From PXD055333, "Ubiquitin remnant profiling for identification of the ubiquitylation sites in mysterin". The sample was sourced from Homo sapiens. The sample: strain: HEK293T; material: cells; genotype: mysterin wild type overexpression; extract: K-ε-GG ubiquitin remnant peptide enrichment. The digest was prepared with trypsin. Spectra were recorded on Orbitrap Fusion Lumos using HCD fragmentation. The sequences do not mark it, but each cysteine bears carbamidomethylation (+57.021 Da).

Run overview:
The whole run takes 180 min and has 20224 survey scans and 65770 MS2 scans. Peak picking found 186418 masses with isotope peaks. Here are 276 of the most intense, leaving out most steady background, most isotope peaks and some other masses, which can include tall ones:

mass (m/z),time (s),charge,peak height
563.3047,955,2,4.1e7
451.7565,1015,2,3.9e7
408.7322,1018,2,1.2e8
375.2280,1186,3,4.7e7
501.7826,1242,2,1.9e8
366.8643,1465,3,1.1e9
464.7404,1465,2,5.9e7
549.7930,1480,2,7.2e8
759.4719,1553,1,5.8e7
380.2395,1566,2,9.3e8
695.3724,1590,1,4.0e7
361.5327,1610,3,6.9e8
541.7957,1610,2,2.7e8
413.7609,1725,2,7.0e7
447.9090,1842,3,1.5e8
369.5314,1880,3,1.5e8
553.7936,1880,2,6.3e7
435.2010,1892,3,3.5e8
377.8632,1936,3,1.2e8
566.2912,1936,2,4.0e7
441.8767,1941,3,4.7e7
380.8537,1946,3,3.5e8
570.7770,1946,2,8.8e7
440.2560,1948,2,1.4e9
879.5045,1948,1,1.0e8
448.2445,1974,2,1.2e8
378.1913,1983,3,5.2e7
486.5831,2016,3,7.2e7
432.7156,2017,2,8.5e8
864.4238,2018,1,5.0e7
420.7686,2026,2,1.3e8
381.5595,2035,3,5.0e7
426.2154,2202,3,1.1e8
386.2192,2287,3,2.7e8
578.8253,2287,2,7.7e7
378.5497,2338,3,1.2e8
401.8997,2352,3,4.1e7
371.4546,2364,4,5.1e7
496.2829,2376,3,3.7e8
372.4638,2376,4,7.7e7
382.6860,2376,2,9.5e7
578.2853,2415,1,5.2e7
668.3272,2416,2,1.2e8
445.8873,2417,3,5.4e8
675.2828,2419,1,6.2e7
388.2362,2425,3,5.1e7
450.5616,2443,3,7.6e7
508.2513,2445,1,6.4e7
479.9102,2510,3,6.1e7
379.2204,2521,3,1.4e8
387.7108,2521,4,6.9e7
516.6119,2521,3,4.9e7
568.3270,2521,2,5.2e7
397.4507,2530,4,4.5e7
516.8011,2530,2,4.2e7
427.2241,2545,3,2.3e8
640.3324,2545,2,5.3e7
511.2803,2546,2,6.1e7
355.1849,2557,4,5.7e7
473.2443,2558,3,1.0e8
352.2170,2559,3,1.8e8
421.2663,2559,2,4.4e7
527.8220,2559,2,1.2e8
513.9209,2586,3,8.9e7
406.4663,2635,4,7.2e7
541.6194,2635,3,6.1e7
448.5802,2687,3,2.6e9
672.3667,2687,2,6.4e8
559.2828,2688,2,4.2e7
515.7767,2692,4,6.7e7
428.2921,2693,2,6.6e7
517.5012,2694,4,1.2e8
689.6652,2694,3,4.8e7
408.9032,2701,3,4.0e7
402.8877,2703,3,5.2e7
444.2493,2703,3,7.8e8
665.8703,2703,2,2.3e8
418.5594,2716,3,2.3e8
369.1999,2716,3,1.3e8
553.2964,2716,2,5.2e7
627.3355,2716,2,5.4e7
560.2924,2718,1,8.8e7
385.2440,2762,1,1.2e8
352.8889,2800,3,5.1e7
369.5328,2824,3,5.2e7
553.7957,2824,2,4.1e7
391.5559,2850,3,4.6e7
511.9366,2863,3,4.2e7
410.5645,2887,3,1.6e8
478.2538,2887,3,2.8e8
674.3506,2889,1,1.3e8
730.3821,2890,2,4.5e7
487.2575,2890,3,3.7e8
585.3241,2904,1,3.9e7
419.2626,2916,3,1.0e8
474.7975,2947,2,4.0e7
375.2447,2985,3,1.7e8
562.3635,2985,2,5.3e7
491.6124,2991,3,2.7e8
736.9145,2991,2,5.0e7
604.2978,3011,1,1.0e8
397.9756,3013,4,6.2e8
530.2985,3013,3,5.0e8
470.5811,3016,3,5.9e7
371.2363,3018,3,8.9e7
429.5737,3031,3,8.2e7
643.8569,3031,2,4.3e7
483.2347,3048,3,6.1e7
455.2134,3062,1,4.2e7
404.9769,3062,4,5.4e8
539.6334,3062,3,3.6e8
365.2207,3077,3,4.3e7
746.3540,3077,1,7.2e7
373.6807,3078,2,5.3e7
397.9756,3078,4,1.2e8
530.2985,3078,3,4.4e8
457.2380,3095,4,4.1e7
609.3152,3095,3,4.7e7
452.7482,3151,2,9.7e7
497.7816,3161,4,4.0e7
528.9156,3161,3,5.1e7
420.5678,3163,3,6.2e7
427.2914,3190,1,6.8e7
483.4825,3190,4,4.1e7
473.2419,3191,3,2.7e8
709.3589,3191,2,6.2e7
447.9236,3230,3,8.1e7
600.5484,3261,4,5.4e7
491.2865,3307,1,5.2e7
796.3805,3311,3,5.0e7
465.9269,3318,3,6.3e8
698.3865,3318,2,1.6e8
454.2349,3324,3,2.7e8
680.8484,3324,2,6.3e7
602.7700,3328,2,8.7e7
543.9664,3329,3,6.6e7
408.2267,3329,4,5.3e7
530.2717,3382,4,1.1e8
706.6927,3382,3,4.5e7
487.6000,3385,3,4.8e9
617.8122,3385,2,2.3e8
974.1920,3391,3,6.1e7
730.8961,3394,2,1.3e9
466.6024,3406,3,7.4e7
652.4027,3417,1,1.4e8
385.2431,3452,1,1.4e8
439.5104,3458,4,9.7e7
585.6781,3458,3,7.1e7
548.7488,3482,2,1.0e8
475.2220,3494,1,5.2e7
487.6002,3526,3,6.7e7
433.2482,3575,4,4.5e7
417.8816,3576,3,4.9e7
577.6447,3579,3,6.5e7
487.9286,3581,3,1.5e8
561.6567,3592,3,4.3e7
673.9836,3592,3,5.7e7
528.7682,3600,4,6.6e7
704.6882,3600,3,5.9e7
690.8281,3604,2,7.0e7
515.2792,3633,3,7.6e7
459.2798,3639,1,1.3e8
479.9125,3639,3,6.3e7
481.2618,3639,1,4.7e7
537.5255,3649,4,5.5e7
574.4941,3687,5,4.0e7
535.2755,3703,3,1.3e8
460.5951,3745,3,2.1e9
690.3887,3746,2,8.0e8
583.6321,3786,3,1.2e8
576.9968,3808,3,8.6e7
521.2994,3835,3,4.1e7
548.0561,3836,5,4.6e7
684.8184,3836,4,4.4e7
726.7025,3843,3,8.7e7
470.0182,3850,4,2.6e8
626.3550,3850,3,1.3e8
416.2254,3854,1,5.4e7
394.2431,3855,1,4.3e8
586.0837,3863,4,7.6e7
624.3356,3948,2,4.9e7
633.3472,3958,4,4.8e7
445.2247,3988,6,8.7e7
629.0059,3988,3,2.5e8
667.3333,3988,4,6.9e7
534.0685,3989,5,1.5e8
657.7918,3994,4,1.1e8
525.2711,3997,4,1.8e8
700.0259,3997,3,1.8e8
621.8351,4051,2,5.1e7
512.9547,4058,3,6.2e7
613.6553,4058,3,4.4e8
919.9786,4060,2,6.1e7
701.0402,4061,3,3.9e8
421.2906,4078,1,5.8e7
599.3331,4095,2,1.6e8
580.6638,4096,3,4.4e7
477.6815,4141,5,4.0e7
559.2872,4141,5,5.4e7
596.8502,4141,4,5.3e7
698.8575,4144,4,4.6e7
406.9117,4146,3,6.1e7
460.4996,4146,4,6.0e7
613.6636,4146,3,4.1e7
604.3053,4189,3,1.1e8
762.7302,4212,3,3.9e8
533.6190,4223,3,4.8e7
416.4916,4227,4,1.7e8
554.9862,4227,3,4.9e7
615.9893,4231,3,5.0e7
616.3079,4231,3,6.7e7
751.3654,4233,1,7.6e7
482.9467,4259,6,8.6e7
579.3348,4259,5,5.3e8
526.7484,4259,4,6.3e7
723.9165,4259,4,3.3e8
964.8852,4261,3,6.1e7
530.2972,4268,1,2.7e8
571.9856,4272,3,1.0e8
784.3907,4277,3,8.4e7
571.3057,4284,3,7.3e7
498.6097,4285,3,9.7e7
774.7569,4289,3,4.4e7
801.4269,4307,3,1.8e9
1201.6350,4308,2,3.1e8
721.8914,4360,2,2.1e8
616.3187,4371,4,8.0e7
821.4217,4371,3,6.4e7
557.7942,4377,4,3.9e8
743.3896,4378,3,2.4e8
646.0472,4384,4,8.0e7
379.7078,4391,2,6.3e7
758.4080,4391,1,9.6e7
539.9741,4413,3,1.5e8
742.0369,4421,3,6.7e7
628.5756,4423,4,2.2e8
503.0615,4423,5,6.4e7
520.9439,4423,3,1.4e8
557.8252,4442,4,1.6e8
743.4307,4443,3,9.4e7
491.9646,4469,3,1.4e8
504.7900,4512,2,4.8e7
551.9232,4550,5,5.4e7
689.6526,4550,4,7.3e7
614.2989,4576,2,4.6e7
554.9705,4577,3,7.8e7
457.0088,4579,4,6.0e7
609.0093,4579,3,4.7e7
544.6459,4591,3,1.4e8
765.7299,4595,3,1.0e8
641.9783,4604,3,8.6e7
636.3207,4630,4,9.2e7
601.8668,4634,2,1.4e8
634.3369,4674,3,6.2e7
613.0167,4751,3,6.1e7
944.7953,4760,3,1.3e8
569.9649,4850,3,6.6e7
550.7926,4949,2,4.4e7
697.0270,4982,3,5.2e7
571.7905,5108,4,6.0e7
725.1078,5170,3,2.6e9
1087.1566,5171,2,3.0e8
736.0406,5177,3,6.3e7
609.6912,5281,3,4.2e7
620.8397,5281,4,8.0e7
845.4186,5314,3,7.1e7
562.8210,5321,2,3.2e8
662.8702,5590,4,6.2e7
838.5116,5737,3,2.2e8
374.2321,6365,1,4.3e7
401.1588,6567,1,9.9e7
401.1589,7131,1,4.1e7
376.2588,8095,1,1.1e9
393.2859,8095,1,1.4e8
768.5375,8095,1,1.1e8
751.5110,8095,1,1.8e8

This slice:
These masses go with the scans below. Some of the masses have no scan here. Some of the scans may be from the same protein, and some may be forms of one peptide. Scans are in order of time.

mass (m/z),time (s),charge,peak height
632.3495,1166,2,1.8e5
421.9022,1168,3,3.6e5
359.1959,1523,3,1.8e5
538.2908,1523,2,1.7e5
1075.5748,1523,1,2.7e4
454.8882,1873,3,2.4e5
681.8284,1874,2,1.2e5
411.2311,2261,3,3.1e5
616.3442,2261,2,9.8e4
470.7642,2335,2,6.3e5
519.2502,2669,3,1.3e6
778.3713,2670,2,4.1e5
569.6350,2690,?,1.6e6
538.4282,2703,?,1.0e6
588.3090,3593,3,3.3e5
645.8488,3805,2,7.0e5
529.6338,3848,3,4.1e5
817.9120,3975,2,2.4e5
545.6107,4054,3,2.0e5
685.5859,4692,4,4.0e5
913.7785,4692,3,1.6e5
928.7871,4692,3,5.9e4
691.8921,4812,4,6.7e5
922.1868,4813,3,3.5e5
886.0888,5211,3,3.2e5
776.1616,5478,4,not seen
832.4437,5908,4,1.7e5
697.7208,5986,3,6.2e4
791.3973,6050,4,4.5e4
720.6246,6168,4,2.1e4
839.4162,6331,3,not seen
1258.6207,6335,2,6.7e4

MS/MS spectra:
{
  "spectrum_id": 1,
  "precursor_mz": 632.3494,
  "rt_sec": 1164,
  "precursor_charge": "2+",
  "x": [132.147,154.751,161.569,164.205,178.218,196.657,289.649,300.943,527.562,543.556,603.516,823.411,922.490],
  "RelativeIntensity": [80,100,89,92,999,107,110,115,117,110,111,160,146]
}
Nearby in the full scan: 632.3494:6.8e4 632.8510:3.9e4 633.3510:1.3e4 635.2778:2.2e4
Identified fragments: 823.411 -> y7 | 922.490 -> y8 +V
Proposed sequence: K[GG]VVVSHSTHR (0.60)
Protein: Eukaryotic translation initiation factor 3 subunit M (EIF3M, Q7L2H7), if the peptide is right

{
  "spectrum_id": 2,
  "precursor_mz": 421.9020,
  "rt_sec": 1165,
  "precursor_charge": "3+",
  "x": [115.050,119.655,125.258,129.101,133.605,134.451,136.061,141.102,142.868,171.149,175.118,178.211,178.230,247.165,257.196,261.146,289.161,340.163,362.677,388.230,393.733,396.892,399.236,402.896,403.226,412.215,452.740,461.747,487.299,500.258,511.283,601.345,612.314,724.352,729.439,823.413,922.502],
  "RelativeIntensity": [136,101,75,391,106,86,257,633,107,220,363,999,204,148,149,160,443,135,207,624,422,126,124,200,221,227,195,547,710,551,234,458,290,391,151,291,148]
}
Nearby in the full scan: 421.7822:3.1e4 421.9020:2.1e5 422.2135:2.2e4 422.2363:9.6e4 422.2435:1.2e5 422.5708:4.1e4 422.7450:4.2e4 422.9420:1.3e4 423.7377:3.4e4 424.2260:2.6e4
Identified fragments: 175.118 -> y1 +R | 500.258 -> y4 +STH | 724.352 -> y6 +SH | 362.677 -> y6 2+ | 823.413 -> y7 +V | 412.215 -> y7 2+ | 922.502 -> y8 +V | 461.747 -> y8 2+ | 511.283 -> y9 2+ +V | 452.740 -> y8-H2O 2+
Proposed sequence: K[GG]VVVSHSTHR (0.99)
Protein: Eukaryotic translation initiation factor 3 subunit M (EIF3M, Q7L2H7)

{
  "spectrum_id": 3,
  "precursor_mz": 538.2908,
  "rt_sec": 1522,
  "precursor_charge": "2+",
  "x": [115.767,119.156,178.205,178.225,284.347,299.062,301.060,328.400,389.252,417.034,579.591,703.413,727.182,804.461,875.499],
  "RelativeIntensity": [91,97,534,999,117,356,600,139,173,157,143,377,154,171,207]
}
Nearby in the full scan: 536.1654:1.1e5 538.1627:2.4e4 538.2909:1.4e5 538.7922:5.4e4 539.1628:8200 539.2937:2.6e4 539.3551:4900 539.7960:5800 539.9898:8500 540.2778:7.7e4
Identified fragments: 389.252 -> y2 +K[GG]K | 703.413 -> y5 +SNL | 804.461 -> y6 +T | 875.499 -> y7 +A
Proposed sequence: EAATSNLK[GG]K (0.95); or EAATSNLKK[GG] (0.05)
Protein: Serine/threonine-protein phosphatase 2A 65 kDa regulatory subunit A alpha isoform (PPP2R1A, P30153)

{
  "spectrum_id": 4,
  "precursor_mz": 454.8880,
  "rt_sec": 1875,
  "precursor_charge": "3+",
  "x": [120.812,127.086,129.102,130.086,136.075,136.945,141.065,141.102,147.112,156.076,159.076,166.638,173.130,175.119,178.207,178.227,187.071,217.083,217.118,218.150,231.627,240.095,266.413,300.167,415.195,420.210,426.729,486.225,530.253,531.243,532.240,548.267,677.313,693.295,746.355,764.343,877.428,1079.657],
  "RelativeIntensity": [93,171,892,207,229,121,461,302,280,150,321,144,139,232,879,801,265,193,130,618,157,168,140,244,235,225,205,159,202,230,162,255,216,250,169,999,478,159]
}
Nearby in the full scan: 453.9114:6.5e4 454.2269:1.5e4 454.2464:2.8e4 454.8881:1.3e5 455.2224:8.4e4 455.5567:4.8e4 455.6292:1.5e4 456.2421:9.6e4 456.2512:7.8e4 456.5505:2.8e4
Identified fragments: 147.112 -> y1 +K | 218.150 -> y2 +A | 420.210 -> y4 +SD | 548.267 -> y5 +Q | 677.313 -> y6 +E | 764.343 -> y7 +S | 877.428 -> y8 +I | 187.071 -> b2 +AD | 486.225 -> b4 +GK[GG] | 129.102 -> y1-H2O | 130.086 -> y1-NH3 | 530.253 -> y5-H2O | 531.243 -> y5-NH3 | 159.076 -> a2 | 217.083 -> int(SE) | 300.167 -> int(GK[GG]) | 415.195 -> int(DGK[GG])
Proposed sequence: ADGK[GG]ISEQSDAK (0.99)
Protein: ATP synthase F(1) complex subunit alpha, mitochondrial (ATP5F1A, P25705)

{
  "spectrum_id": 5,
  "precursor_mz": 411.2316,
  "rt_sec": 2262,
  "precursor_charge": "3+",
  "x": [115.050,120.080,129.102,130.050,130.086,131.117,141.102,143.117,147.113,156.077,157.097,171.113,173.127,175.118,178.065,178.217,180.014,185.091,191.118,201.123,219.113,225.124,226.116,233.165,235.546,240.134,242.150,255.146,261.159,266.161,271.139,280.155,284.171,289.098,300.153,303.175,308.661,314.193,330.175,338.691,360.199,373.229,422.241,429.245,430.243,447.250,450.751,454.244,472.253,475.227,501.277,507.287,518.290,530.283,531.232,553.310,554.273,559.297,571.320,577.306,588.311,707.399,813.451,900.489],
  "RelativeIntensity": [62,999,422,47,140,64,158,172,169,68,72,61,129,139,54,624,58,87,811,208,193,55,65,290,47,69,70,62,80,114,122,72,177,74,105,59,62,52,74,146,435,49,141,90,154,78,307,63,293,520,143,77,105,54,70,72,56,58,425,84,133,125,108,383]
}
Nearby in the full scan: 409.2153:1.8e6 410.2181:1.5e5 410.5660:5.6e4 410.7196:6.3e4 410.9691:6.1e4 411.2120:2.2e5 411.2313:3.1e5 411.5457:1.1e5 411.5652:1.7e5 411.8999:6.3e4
Identified fragments: 147.113 -> y1 +K | 284.171 -> y2 +H | 472.253 -> y4 +ST | 571.320 -> y5 +V | 813.451 -> y6 +K[GG] | 900.489 -> y7 +S | 450.751 -> y7 2+ | 507.287 -> y8 2+ +I | 219.113 -> b2 +AF | 129.102 -> y1-H2O | 130.086 -> y1-NH3 | 266.161 -> y2-H2O | 454.244 -> y4-H2O | 553.310 -> y5-H2O | 191.118 -> a2 | 429.245 -> int(SK[GG]V) | 120.080 -> F immonium
Proposed sequence: AFISK[GG]VSTHK (0.99)
Protein: Protein ecdysoneless homolog (ECD, O95905)

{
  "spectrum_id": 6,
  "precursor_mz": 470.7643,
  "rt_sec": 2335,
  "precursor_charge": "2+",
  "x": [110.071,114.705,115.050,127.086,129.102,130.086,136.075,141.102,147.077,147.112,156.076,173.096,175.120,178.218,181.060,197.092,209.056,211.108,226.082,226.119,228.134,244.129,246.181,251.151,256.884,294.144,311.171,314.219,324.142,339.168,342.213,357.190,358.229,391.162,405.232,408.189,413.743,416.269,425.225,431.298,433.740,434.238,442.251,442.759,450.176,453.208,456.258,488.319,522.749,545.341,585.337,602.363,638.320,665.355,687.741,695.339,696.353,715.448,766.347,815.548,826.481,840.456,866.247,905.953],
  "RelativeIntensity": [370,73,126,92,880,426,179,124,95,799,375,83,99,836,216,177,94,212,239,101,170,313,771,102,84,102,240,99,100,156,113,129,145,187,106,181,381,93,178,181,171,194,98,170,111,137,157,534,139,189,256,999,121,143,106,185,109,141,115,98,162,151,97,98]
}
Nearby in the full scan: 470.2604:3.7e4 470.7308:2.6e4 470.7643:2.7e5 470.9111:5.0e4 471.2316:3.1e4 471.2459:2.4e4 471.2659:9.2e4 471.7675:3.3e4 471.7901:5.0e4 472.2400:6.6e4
Identified fragments: 147.112 -> y1 +K | 246.181 -> y2 +V | 488.319 -> y3 +K[GG] | 602.363 -> y4 +N | 715.448 -> y5 +L | 358.229 -> y5 2+ | 226.082 -> b2 +[Gln->pyro-Glu]-QN | 339.168 -> b3 +L | 453.208 -> b4 +N | 695.339 -> b5 +K[GG] | 129.102 -> y1-H2O | 130.086 -> y1-NH3 | 585.337 -> y4-NH3 | 209.056 -> b2-NH3 | 311.171 -> a3 | 456.258 -> int(NK[GG]V)
Proposed sequence: [Gln->pyro-Glu]-QNLNK[GG]VK (0.99)
Protein: Eukaryotic translation initiation factor 3 subunit M (EIF3M, Q7L2H7)

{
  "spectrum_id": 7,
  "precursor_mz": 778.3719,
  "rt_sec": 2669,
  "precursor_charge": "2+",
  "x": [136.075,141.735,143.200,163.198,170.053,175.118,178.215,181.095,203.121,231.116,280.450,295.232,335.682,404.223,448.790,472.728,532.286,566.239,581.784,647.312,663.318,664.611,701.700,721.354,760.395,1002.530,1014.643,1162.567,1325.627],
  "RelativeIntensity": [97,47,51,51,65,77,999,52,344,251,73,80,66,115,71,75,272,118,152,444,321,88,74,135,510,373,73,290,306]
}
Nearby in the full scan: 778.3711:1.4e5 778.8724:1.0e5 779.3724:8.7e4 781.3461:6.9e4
Identified fragments: 175.118 -> y1 +R | 404.223 -> y3 +TQ | 532.286 -> y4 +Q | 647.312 -> y5 +D | 760.395 -> y6 +I | 1002.530 -> y7 +K[GG] | 1162.567 -> y8 +C | 581.784 -> y8 2+ | 1325.627 -> y9 +Y | 663.318 -> y9 2+ | 231.116 -> b2 +MV | 203.121 -> a2 | 566.239 -> int(YCK[GG]) | 136.075 -> Y immonium
Proposed sequence: MVYCK[GG]IDQTQR (0.99)
Protein: Eukaryotic translation initiation factor 3 subunit M (EIF3M, Q7L2H7)

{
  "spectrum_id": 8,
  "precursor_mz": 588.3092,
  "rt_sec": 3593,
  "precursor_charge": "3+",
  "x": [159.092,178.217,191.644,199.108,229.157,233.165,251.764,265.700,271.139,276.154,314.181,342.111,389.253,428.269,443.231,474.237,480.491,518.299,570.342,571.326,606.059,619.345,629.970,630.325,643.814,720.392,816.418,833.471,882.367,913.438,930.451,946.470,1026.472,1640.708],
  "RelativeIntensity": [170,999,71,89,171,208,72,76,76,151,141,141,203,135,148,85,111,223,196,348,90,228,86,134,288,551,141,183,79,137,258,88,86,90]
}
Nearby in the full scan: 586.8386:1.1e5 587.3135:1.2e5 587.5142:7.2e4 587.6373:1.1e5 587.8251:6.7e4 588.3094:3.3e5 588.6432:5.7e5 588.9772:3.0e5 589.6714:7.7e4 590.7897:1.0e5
Identified fragments: 389.253 -> y2 +K[GG]K | 518.299 -> y3 +E | 619.345 -> y4 +T | 720.392 -> y5 +T | 833.471 -> y6 +L | 428.269 -> b3 +KWI | 630.325 -> b5 +SD | 816.418 -> b6 +W | 930.451 -> b7 +N | 913.438 -> b7-NH3 | 159.092 -> W immonium
Proposed sequence: KWISDWNLTTEK[GG]K (0.75); or KWISDWNLTTEKK[GG] (0.20)
Protein: Eukaryotic translation initiation factor 3 subunit M (EIF3M, Q7L2H7)

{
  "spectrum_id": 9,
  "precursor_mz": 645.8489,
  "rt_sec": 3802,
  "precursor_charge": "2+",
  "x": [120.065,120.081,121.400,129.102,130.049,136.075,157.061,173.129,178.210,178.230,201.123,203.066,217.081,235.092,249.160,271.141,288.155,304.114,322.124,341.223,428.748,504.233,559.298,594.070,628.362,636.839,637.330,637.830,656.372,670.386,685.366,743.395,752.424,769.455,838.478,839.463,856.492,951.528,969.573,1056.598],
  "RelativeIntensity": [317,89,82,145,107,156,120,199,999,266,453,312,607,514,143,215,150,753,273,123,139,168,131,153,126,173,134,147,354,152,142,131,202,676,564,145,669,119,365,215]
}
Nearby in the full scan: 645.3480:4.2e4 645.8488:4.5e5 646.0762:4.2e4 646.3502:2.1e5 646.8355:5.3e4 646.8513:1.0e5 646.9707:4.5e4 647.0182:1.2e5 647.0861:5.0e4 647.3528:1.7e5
Identified fragments: 120.065 -> y1 +T | 235.092 -> y2 +D | 322.124 -> y3 +S | 656.372 -> b5 | 769.455 -> b6 +L | 856.492 -> b7 +S | 428.748 -> b7 2+ | 969.573 -> b8 +L | 1056.598 -> b9 +S | 217.081 -> y2-H2O | 304.114 -> y3-H2O | 504.233 -> y5-H2O | 752.424 -> b6-NH3 | 838.478 -> b7-H2O | 839.463 -> b7-NH3 | 636.839 -> parent-H2O 2+ | 637.330 -> parent-NH3 2+ | 173.129 -> int(SL-CO) | 201.123 -> int(SL) | 203.066 -> int(SD) | 288.155 -> int(SLS) | 637.830 -> parent-NH3 2+ 13C
Proposed sequence: VK[GG]NSLLSLSDT (0.99)
Protein: Eukaryotic translation initiation factor 3 subunit M (EIF3M, Q7L2H7)

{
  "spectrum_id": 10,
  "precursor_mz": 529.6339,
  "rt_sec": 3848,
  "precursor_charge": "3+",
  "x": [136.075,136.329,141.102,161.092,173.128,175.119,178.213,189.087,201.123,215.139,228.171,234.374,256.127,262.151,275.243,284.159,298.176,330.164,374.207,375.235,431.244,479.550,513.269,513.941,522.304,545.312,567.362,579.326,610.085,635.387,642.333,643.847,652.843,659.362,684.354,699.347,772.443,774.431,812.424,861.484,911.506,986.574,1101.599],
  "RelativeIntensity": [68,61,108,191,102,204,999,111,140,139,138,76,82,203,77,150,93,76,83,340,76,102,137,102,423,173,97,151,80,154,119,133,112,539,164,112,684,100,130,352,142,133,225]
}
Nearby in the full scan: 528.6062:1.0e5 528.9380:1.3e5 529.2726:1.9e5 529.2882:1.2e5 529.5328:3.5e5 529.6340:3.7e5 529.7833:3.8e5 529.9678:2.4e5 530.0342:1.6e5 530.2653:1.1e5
Identified fragments: 175.119 -> y1 +R | 545.312 -> y3 +QK[GG] | 659.362 -> y4 +N | 772.443 -> y5 +I | 986.574 -> y7 +TI | 1101.599 -> y8 +D | 189.087 -> b2 +TS | 642.333 -> y4-NH3 | 284.159 -> b3-H2O | 684.354 -> b7-H2O | 161.092 -> a2 | 330.164 -> int(IDT)
Proposed sequence: TSIAIDTIINQK[GG]R (0.99)
Protein: ATP synthase F(1) complex subunit alpha, mitochondrial (ATP5F1A, P25705)

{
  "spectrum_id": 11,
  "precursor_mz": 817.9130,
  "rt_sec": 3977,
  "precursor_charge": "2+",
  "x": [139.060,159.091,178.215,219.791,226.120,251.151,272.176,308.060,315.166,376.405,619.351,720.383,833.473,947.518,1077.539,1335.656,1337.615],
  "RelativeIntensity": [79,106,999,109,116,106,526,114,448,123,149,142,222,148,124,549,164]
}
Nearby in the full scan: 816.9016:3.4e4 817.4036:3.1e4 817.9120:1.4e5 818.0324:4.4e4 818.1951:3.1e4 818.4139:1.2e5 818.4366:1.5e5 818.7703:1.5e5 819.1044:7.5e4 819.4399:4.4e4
Identified fragments: 720.383 -> y5 | 833.473 -> y6 +L | 947.518 -> y7 +N | 1335.656 -> y10 +SDW | 272.176 -> a2 | 159.091 -> W immonium
Proposed sequence: WISDWNLTTEK[GG]K (0.75); or WISDWNLTTEKK[GG] (0.15)
Protein: Eukaryotic translation initiation factor 3 subunit M (EIF3M, Q7L2H7)

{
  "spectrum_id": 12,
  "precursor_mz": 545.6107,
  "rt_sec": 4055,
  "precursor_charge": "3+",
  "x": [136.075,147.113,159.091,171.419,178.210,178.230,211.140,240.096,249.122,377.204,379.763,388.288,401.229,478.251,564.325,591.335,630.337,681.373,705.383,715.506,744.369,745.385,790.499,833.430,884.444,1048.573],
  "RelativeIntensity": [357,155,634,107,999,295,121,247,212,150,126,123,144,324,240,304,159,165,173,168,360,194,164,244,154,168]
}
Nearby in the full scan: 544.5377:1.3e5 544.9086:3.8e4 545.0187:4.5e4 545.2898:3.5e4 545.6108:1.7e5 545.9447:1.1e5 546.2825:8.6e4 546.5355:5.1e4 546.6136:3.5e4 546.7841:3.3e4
Identified fragments: 147.113 -> y1 +K | 377.204 -> y3 +TE | 478.251 -> y4 +T | 591.335 -> y5 +L | 705.383 -> y6 +N | 744.369 -> b5 | 401.229 -> a2 | 159.091 -> W immonium
Proposed sequence: K[GG]WISDWNLTTEK (0.99)
Protein: Eukaryotic translation initiation factor 3 subunit M (EIF3M, Q7L2H7)

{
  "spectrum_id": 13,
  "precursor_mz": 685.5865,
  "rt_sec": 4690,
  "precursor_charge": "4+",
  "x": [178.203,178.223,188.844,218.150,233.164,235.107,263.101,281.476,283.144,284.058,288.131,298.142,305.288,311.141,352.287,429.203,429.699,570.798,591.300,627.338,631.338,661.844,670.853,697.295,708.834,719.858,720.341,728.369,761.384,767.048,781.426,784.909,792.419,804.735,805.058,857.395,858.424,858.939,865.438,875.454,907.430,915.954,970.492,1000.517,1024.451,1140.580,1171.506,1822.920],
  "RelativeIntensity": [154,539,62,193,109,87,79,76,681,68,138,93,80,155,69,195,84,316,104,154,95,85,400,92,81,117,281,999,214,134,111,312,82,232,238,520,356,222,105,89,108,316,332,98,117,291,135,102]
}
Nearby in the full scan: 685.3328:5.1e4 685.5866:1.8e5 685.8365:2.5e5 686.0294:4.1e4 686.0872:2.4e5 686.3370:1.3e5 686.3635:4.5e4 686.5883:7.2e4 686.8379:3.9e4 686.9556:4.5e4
Identified fragments: 218.150 -> y2 +AK | 591.300 -> y5 +QNM | 720.341 -> y6 +E | 857.395 -> y7 +H | 429.203 -> y7 2+ | 970.492 -> y8 +L | 1140.580 -> y10 +GL | 570.798 -> y10 2+ | 627.338 -> y11 2+ +L | 670.853 -> y12 2+ +S | 728.369 -> y13 2+ +D | 784.909 -> y14 2+ +I | 915.954 -> y16 2+ +DF | 311.141 -> b2 +FY | 1024.451 -> b7 | 1171.506 -> b8 +F | 661.844 -> y12-H2O 2+ | 719.858 -> y13-NH3 2+ | 907.430 -> y16-NH3 2+ | 283.144 -> a2
Proposed sequence: FYQNNK[GG]DFIDSLGLLHEQNMAK (0.99)
Protein: Eukaryotic translation initiation factor 3 subunit M (EIF3M, Q7L2H7)

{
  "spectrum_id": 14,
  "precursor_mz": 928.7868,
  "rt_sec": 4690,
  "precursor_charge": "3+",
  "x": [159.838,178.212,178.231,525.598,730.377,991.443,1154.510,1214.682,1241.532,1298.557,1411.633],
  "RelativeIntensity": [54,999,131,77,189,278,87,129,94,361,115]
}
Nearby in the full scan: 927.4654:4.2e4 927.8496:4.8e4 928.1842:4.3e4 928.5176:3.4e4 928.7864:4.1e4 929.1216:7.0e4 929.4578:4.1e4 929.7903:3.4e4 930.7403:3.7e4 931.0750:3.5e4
Identified fragments: 991.443 -> y9 | 1154.510 -> y10 +Y | 1241.532 -> y11 +S | 1298.557 -> y12 +G | 1411.633 -> y13 +L
Proposed sequence: K[GG]SDAASKVMVELLGSYTEDNASQAR (0.30); or KSDAASK[GG]VMVELLGSYTEDNASQAR (0.30)
Protein: Eukaryotic translation initiation factor 3 subunit M (EIF3M, Q7L2H7), if the peptide is right

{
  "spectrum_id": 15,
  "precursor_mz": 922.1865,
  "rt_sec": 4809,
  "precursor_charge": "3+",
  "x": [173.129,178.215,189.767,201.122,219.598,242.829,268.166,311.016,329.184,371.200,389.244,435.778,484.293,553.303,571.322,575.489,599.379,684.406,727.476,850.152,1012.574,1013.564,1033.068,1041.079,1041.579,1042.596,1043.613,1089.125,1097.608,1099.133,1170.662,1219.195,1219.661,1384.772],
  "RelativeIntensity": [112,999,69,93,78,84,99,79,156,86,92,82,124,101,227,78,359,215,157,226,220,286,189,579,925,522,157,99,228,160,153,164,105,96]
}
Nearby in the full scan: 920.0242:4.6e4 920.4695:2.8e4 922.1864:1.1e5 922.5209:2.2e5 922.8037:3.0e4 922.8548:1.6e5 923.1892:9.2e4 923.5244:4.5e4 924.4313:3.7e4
Identified fragments: 389.244 -> y3 +LEK | 599.379 -> y5 +PI | 727.476 -> y6 +K | 1042.596 -> y9 +SEV | 1170.662 -> y10 +Q | 1012.574 -> y18 2+ | 1041.079 -> y19 2+ +G | 1097.608 -> y20 2+ +I | 201.122 -> b2 +SL | 329.184 -> b3 +Q | 571.322 -> b4 +K[GG] | 684.406 -> b5 +I | 1089.125 -> y20-NH3 2+ | 553.303 -> b4-H2O | 173.129 -> a2 | 268.166 -> int(IGP) | 484.293 -> int(LQK[GG]) | 1041.579 -> y19 2+ 13C
Proposed sequence: SLQK[GG]IGPILDNSTLQSEVKPILEK (0.90)
Protein: Serine/threonine-protein phosphatase 2A 65 kDa regulatory subunit A alpha isoform (PPP2R1A, P30153)

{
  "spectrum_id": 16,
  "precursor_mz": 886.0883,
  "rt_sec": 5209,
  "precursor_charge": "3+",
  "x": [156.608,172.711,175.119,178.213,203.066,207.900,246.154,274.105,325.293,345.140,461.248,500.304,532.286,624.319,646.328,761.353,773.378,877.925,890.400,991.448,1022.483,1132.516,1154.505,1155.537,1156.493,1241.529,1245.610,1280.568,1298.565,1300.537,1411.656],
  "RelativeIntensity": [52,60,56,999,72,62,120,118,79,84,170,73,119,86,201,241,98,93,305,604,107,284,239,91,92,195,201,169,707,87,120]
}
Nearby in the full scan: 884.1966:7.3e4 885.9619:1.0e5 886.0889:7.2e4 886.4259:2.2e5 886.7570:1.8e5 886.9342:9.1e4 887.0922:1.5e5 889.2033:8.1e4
Identified fragments: 175.119 -> y1 +R | 246.154 -> y2 +A | 461.248 -> y4 +SQ | 532.286 -> y5 +A | 646.328 -> y6 +N | 761.353 -> y7 +D | 890.400 -> y8 +E | 991.448 -> y9 +T | 1154.505 -> y10 +Y | 1241.529 -> y11 +S | 1298.565 -> y12 +G | 1411.656 -> y13 +L | 203.066 -> b2 +SD | 274.105 -> b3 +A | 345.140 -> b4 +A | 773.378 -> b7 +SK[GG]V | 1132.516 -> b10 +MVE | 1245.610 -> b11 +L | 1280.568 -> y12-H2O
Proposed sequence: SDAASK[GG]VMVELLGSYTEDNASQAR (0.99)
Protein: Eukaryotic translation initiation factor 3 subunit M (EIF3M, Q7L2H7)

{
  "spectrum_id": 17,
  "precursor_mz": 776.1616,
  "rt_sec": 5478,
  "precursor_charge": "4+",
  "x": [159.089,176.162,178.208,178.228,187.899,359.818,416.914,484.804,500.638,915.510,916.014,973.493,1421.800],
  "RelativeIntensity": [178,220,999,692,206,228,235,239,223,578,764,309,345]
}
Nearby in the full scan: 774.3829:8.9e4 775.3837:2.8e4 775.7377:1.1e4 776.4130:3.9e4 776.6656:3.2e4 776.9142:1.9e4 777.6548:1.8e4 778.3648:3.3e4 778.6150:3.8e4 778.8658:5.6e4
Identified fragments: 1421.800 -> y13 | 915.510 -> y17 2+ | 973.493 -> b8 | 159.089 -> W immonium | 916.014 -> y17 2+ 13C
Proposed sequence: K[GG]SGAESWLPTTPPTIPQALNIITAHSEK (0.60)
Protein: Protein ecdysoneless homolog (ECD, O95905), if the peptide is right

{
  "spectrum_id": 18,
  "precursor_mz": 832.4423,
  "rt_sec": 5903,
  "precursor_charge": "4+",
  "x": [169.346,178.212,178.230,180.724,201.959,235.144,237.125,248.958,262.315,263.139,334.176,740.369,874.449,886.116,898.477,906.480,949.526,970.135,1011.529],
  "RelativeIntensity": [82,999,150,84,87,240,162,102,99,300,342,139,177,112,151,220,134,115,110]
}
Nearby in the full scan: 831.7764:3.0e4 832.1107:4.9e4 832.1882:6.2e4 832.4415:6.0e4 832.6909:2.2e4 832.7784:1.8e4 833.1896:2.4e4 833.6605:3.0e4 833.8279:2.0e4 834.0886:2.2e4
Identified fragments: none
Proposed sequence: none found

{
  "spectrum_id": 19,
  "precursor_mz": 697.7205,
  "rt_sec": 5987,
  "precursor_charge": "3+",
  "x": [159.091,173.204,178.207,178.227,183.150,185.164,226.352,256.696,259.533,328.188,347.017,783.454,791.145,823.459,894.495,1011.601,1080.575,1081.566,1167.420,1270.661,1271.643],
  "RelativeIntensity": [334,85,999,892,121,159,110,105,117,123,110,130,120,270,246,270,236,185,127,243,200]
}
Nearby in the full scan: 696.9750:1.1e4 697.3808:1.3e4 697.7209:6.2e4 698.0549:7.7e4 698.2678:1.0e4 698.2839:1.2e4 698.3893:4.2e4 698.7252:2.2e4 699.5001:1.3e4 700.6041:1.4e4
Identified fragments: 823.459 -> y7 | 894.495 -> y8 +A | 1080.575 -> y9 +W | 1011.601 -> b9 | 159.091 -> W immonium
Proposed sequence: K[GG]SLVTASPLWASFLESLK (0.60)
Protein: Protein ecdysoneless homolog (ECD, O95905), if the peptide is right

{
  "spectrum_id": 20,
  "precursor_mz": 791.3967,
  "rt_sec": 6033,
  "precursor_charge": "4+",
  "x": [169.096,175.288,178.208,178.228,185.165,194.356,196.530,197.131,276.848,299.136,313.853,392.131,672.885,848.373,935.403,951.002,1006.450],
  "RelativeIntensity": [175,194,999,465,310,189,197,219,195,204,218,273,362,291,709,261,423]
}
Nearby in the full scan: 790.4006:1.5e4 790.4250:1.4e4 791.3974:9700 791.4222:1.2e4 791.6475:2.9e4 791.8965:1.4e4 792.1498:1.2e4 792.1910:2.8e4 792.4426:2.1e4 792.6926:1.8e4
Identified fragments: 848.373 -> y7 | 935.403 -> y8 +S | 1006.450 -> y9 +A | 185.165 -> a2
Proposed sequence: VLELDNVK[GG]SEIIPMFSNLASDEQDSVR (0.60)
Protein: Serine/threonine-protein phosphatase 2A 65 kDa regulatory subunit A alpha isoform (PPP2R1A, P30153), if the peptide is right

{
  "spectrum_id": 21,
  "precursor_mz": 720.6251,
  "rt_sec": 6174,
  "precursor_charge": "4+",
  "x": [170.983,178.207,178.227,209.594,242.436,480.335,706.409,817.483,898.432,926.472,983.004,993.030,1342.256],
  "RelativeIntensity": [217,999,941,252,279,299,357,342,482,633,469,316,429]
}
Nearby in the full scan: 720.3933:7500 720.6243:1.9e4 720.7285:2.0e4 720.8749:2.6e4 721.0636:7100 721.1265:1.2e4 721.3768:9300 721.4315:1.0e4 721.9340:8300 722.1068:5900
Identified fragments: 898.432 -> y8 | 926.472 -> y15 2+ | 983.004 -> y16 2+ +L
Proposed sequence: ENVIMSQILPCIK[GG]ELVSDANQHVK (0.55)
Protein: Serine/threonine-protein phosphatase 2A 65 kDa regulatory subunit A alpha isoform (PPP2R1A, P30153), if the peptide is right

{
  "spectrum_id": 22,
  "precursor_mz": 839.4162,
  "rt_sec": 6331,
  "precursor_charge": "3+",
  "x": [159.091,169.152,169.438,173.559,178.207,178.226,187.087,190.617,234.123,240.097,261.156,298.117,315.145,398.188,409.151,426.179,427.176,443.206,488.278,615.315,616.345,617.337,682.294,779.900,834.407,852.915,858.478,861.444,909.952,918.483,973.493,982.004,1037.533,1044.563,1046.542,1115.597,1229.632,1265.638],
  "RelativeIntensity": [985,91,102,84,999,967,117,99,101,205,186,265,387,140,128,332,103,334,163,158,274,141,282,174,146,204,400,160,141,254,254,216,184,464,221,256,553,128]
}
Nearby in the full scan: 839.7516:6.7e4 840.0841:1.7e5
Identified fragments: 261.156 -> y2 +NK | 488.278 -> y4 +NL | 616.345 -> y5 +Q | 858.478 -> y6 +K[GG] | 1044.563 -> y7 +W | 1115.597 -> y8 +A | 1229.632 -> y9 +N | 615.315 -> y9 2+ | 779.900 -> y12 2+ +DTL | 861.444 -> y13 2+ +Y | 982.004 -> y15 2+ +QL | 240.097 -> b2 +[Gln->pyro-Glu]-QQ | 426.179 -> b3 +W | 682.294 -> b5 +QQ | 852.915 -> y13-NH3 2+ | 973.493 -> y15-NH3 2+ | 1037.533 -> y16-NH3 2+ | 409.151 -> b3-NH3 | 398.188 -> a3 | 315.145 -> int(QW) | 443.206 -> int(QWQ) | 159.091 -> W immonium
Proposed sequence: [Gln->pyro-Glu]-QQWQQLYDTLNAWK[GG]QNLNK (0.99)
Protein: Eukaryotic translation initiation factor 3 subunit M (EIF3M, Q7L2H7)

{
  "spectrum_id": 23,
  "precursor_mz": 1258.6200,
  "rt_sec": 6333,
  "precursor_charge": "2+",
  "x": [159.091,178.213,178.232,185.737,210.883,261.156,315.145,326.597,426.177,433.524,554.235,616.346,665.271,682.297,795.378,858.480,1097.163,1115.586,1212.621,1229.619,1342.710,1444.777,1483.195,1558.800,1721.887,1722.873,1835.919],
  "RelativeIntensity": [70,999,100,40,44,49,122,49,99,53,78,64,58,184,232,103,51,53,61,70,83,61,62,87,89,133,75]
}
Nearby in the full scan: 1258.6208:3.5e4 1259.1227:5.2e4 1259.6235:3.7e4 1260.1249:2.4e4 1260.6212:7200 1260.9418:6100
The same neutral mass as scan 22, at another charge and at about the same time. Recurring here: that scan's b3, b5, y2, y5, y6, y8 and y9.
Identified fragments: 261.156 -> y2 +NK | 616.346 -> y5 +QNL | 858.480 -> y6 +K[GG] | 1115.586 -> y8 +AW | 1229.619 -> y9 +N | 1342.710 -> y10 +L | 1558.800 -> y12 +DT | 1721.887 -> y13 +Y | 426.177 -> b3 +[Gln->pyro-Glu]-QQW | 554.235 -> b4 +Q | 682.297 -> b5 +Q | 795.378 -> b6 +L | 1212.621 -> y9-NH3 | 665.271 -> b5-NH3 | 315.145 -> int(QW) | 159.091 -> W immonium
Proposed sequence: [Gln->pyro-Glu]-QQWQQLYDTLNAWK[GG]QNLNK (0.99)
Protein: Eukaryotic translation initiation factor 3 subunit M (EIF3M, Q7L2H7)

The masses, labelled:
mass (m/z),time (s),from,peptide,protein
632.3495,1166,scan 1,K[GG]VVVSHSTHR (uncertain),"EIF3M, if the peptide is right"
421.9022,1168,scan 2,K[GG]VVVSHSTHR,EIF3M
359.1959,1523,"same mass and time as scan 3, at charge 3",EAATSNLK[GG]K (site uncertain),PPP2R1A
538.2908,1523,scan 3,EAATSNLK[GG]K (site uncertain),PPP2R1A
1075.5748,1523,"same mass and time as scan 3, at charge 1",EAATSNLK[GG]K (site uncertain),PPP2R1A
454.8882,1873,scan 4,ADGK[GG]ISEQSDAK,ATP5F1A
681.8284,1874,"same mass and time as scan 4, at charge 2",ADGK[GG]ISEQSDAK,ATP5F1A
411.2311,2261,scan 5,AFISK[GG]VSTHK,ECD
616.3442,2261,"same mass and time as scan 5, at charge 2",AFISK[GG]VSTHK,ECD
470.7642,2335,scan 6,[Gln->pyro-Glu]-QNLNK[GG]VK,EIF3M
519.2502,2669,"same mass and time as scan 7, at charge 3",MVYCK[GG]IDQTQR,EIF3M
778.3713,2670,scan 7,MVYCK[GG]IDQTQR,EIF3M
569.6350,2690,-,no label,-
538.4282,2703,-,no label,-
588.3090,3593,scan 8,KWISDWNLTTEK[GG]K (site uncertain),EIF3M
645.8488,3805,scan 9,VK[GG]NSLLSLSDT,EIF3M
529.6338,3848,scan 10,TSIAIDTIINQK[GG]R,ATP5F1A
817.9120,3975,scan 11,WISDWNLTTEK[GG]K (site uncertain),EIF3M
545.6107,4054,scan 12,K[GG]WISDWNLTTEK,EIF3M
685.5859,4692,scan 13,FYQNNK[GG]DFIDSLGLLHEQNMAK,EIF3M
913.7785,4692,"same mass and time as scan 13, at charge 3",FYQNNK[GG]DFIDSLGLLHEQNMAK,EIF3M
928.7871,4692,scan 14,K[GG]SDAASKVMVELLGSYTEDNASQAR (only a guess),"EIF3M, if the peptide is right"
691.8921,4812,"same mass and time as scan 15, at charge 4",SLQK[GG]IGPILDNSTLQSEVKPILEK,PPP2R1A
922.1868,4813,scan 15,SLQK[GG]IGPILDNSTLQSEVKPILEK,PPP2R1A
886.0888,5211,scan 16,SDAASK[GG]VMVELLGSYTEDNASQAR,EIF3M
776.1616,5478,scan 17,K[GG]SGAESWLPTTPPTIPQALNIITAHSEK (uncertain),"ECD, if the peptide is right"
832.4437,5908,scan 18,no label,-
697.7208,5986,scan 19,K[GG]SLVTASPLWASFLESLK (uncertain),"ECD, if the peptide is right"
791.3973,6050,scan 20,VLELDNVK[GG]SEIIPMFSNLASDEQDSVR (uncertain),"PPP2R1A, if the peptide is right"
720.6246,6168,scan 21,ENVIMSQILPCIK[GG]ELVSDANQHVK (uncertain),"PPP2R1A, if the peptide is right"
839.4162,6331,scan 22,[Gln->pyro-Glu]-QQWQQLYDTLNAWK[GG]QNLNK,EIF3M
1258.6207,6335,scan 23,[Gln->pyro-Glu]-QQWQQLYDTLNAWK[GG]QNLNK,EIF3M

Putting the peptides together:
- Scans 2, 6, 7, 8, 9, 11, 12, 13, 16, 22 and 23: 10 peptides of Eukaryotic translation initiation factor 3 subunit M (EIF3M, Q7L2H7). These scans cover residues 149-161, 178-201, 255-276, 320-340 and 345-374 of its 374 residues. Scans 1 and 14 may belong here too.
- Scans 3 and 15: 2 peptides of Serine/threonine-protein phosphatase 2A 65 kDa regulatory subunit A alpha isoform (PPP2R1A, P30153). These scans cover residues 460-468 and 543-566 of its 589 residues. Scans 20 and 21 may belong here too.
- Scans 4 and 10: 2 peptides of ATP synthase F(1) complex subunit alpha, mitochondrial (ATP5F1A, P25705). These scans cover residues 219-231 and 528-539 of its 553 residues.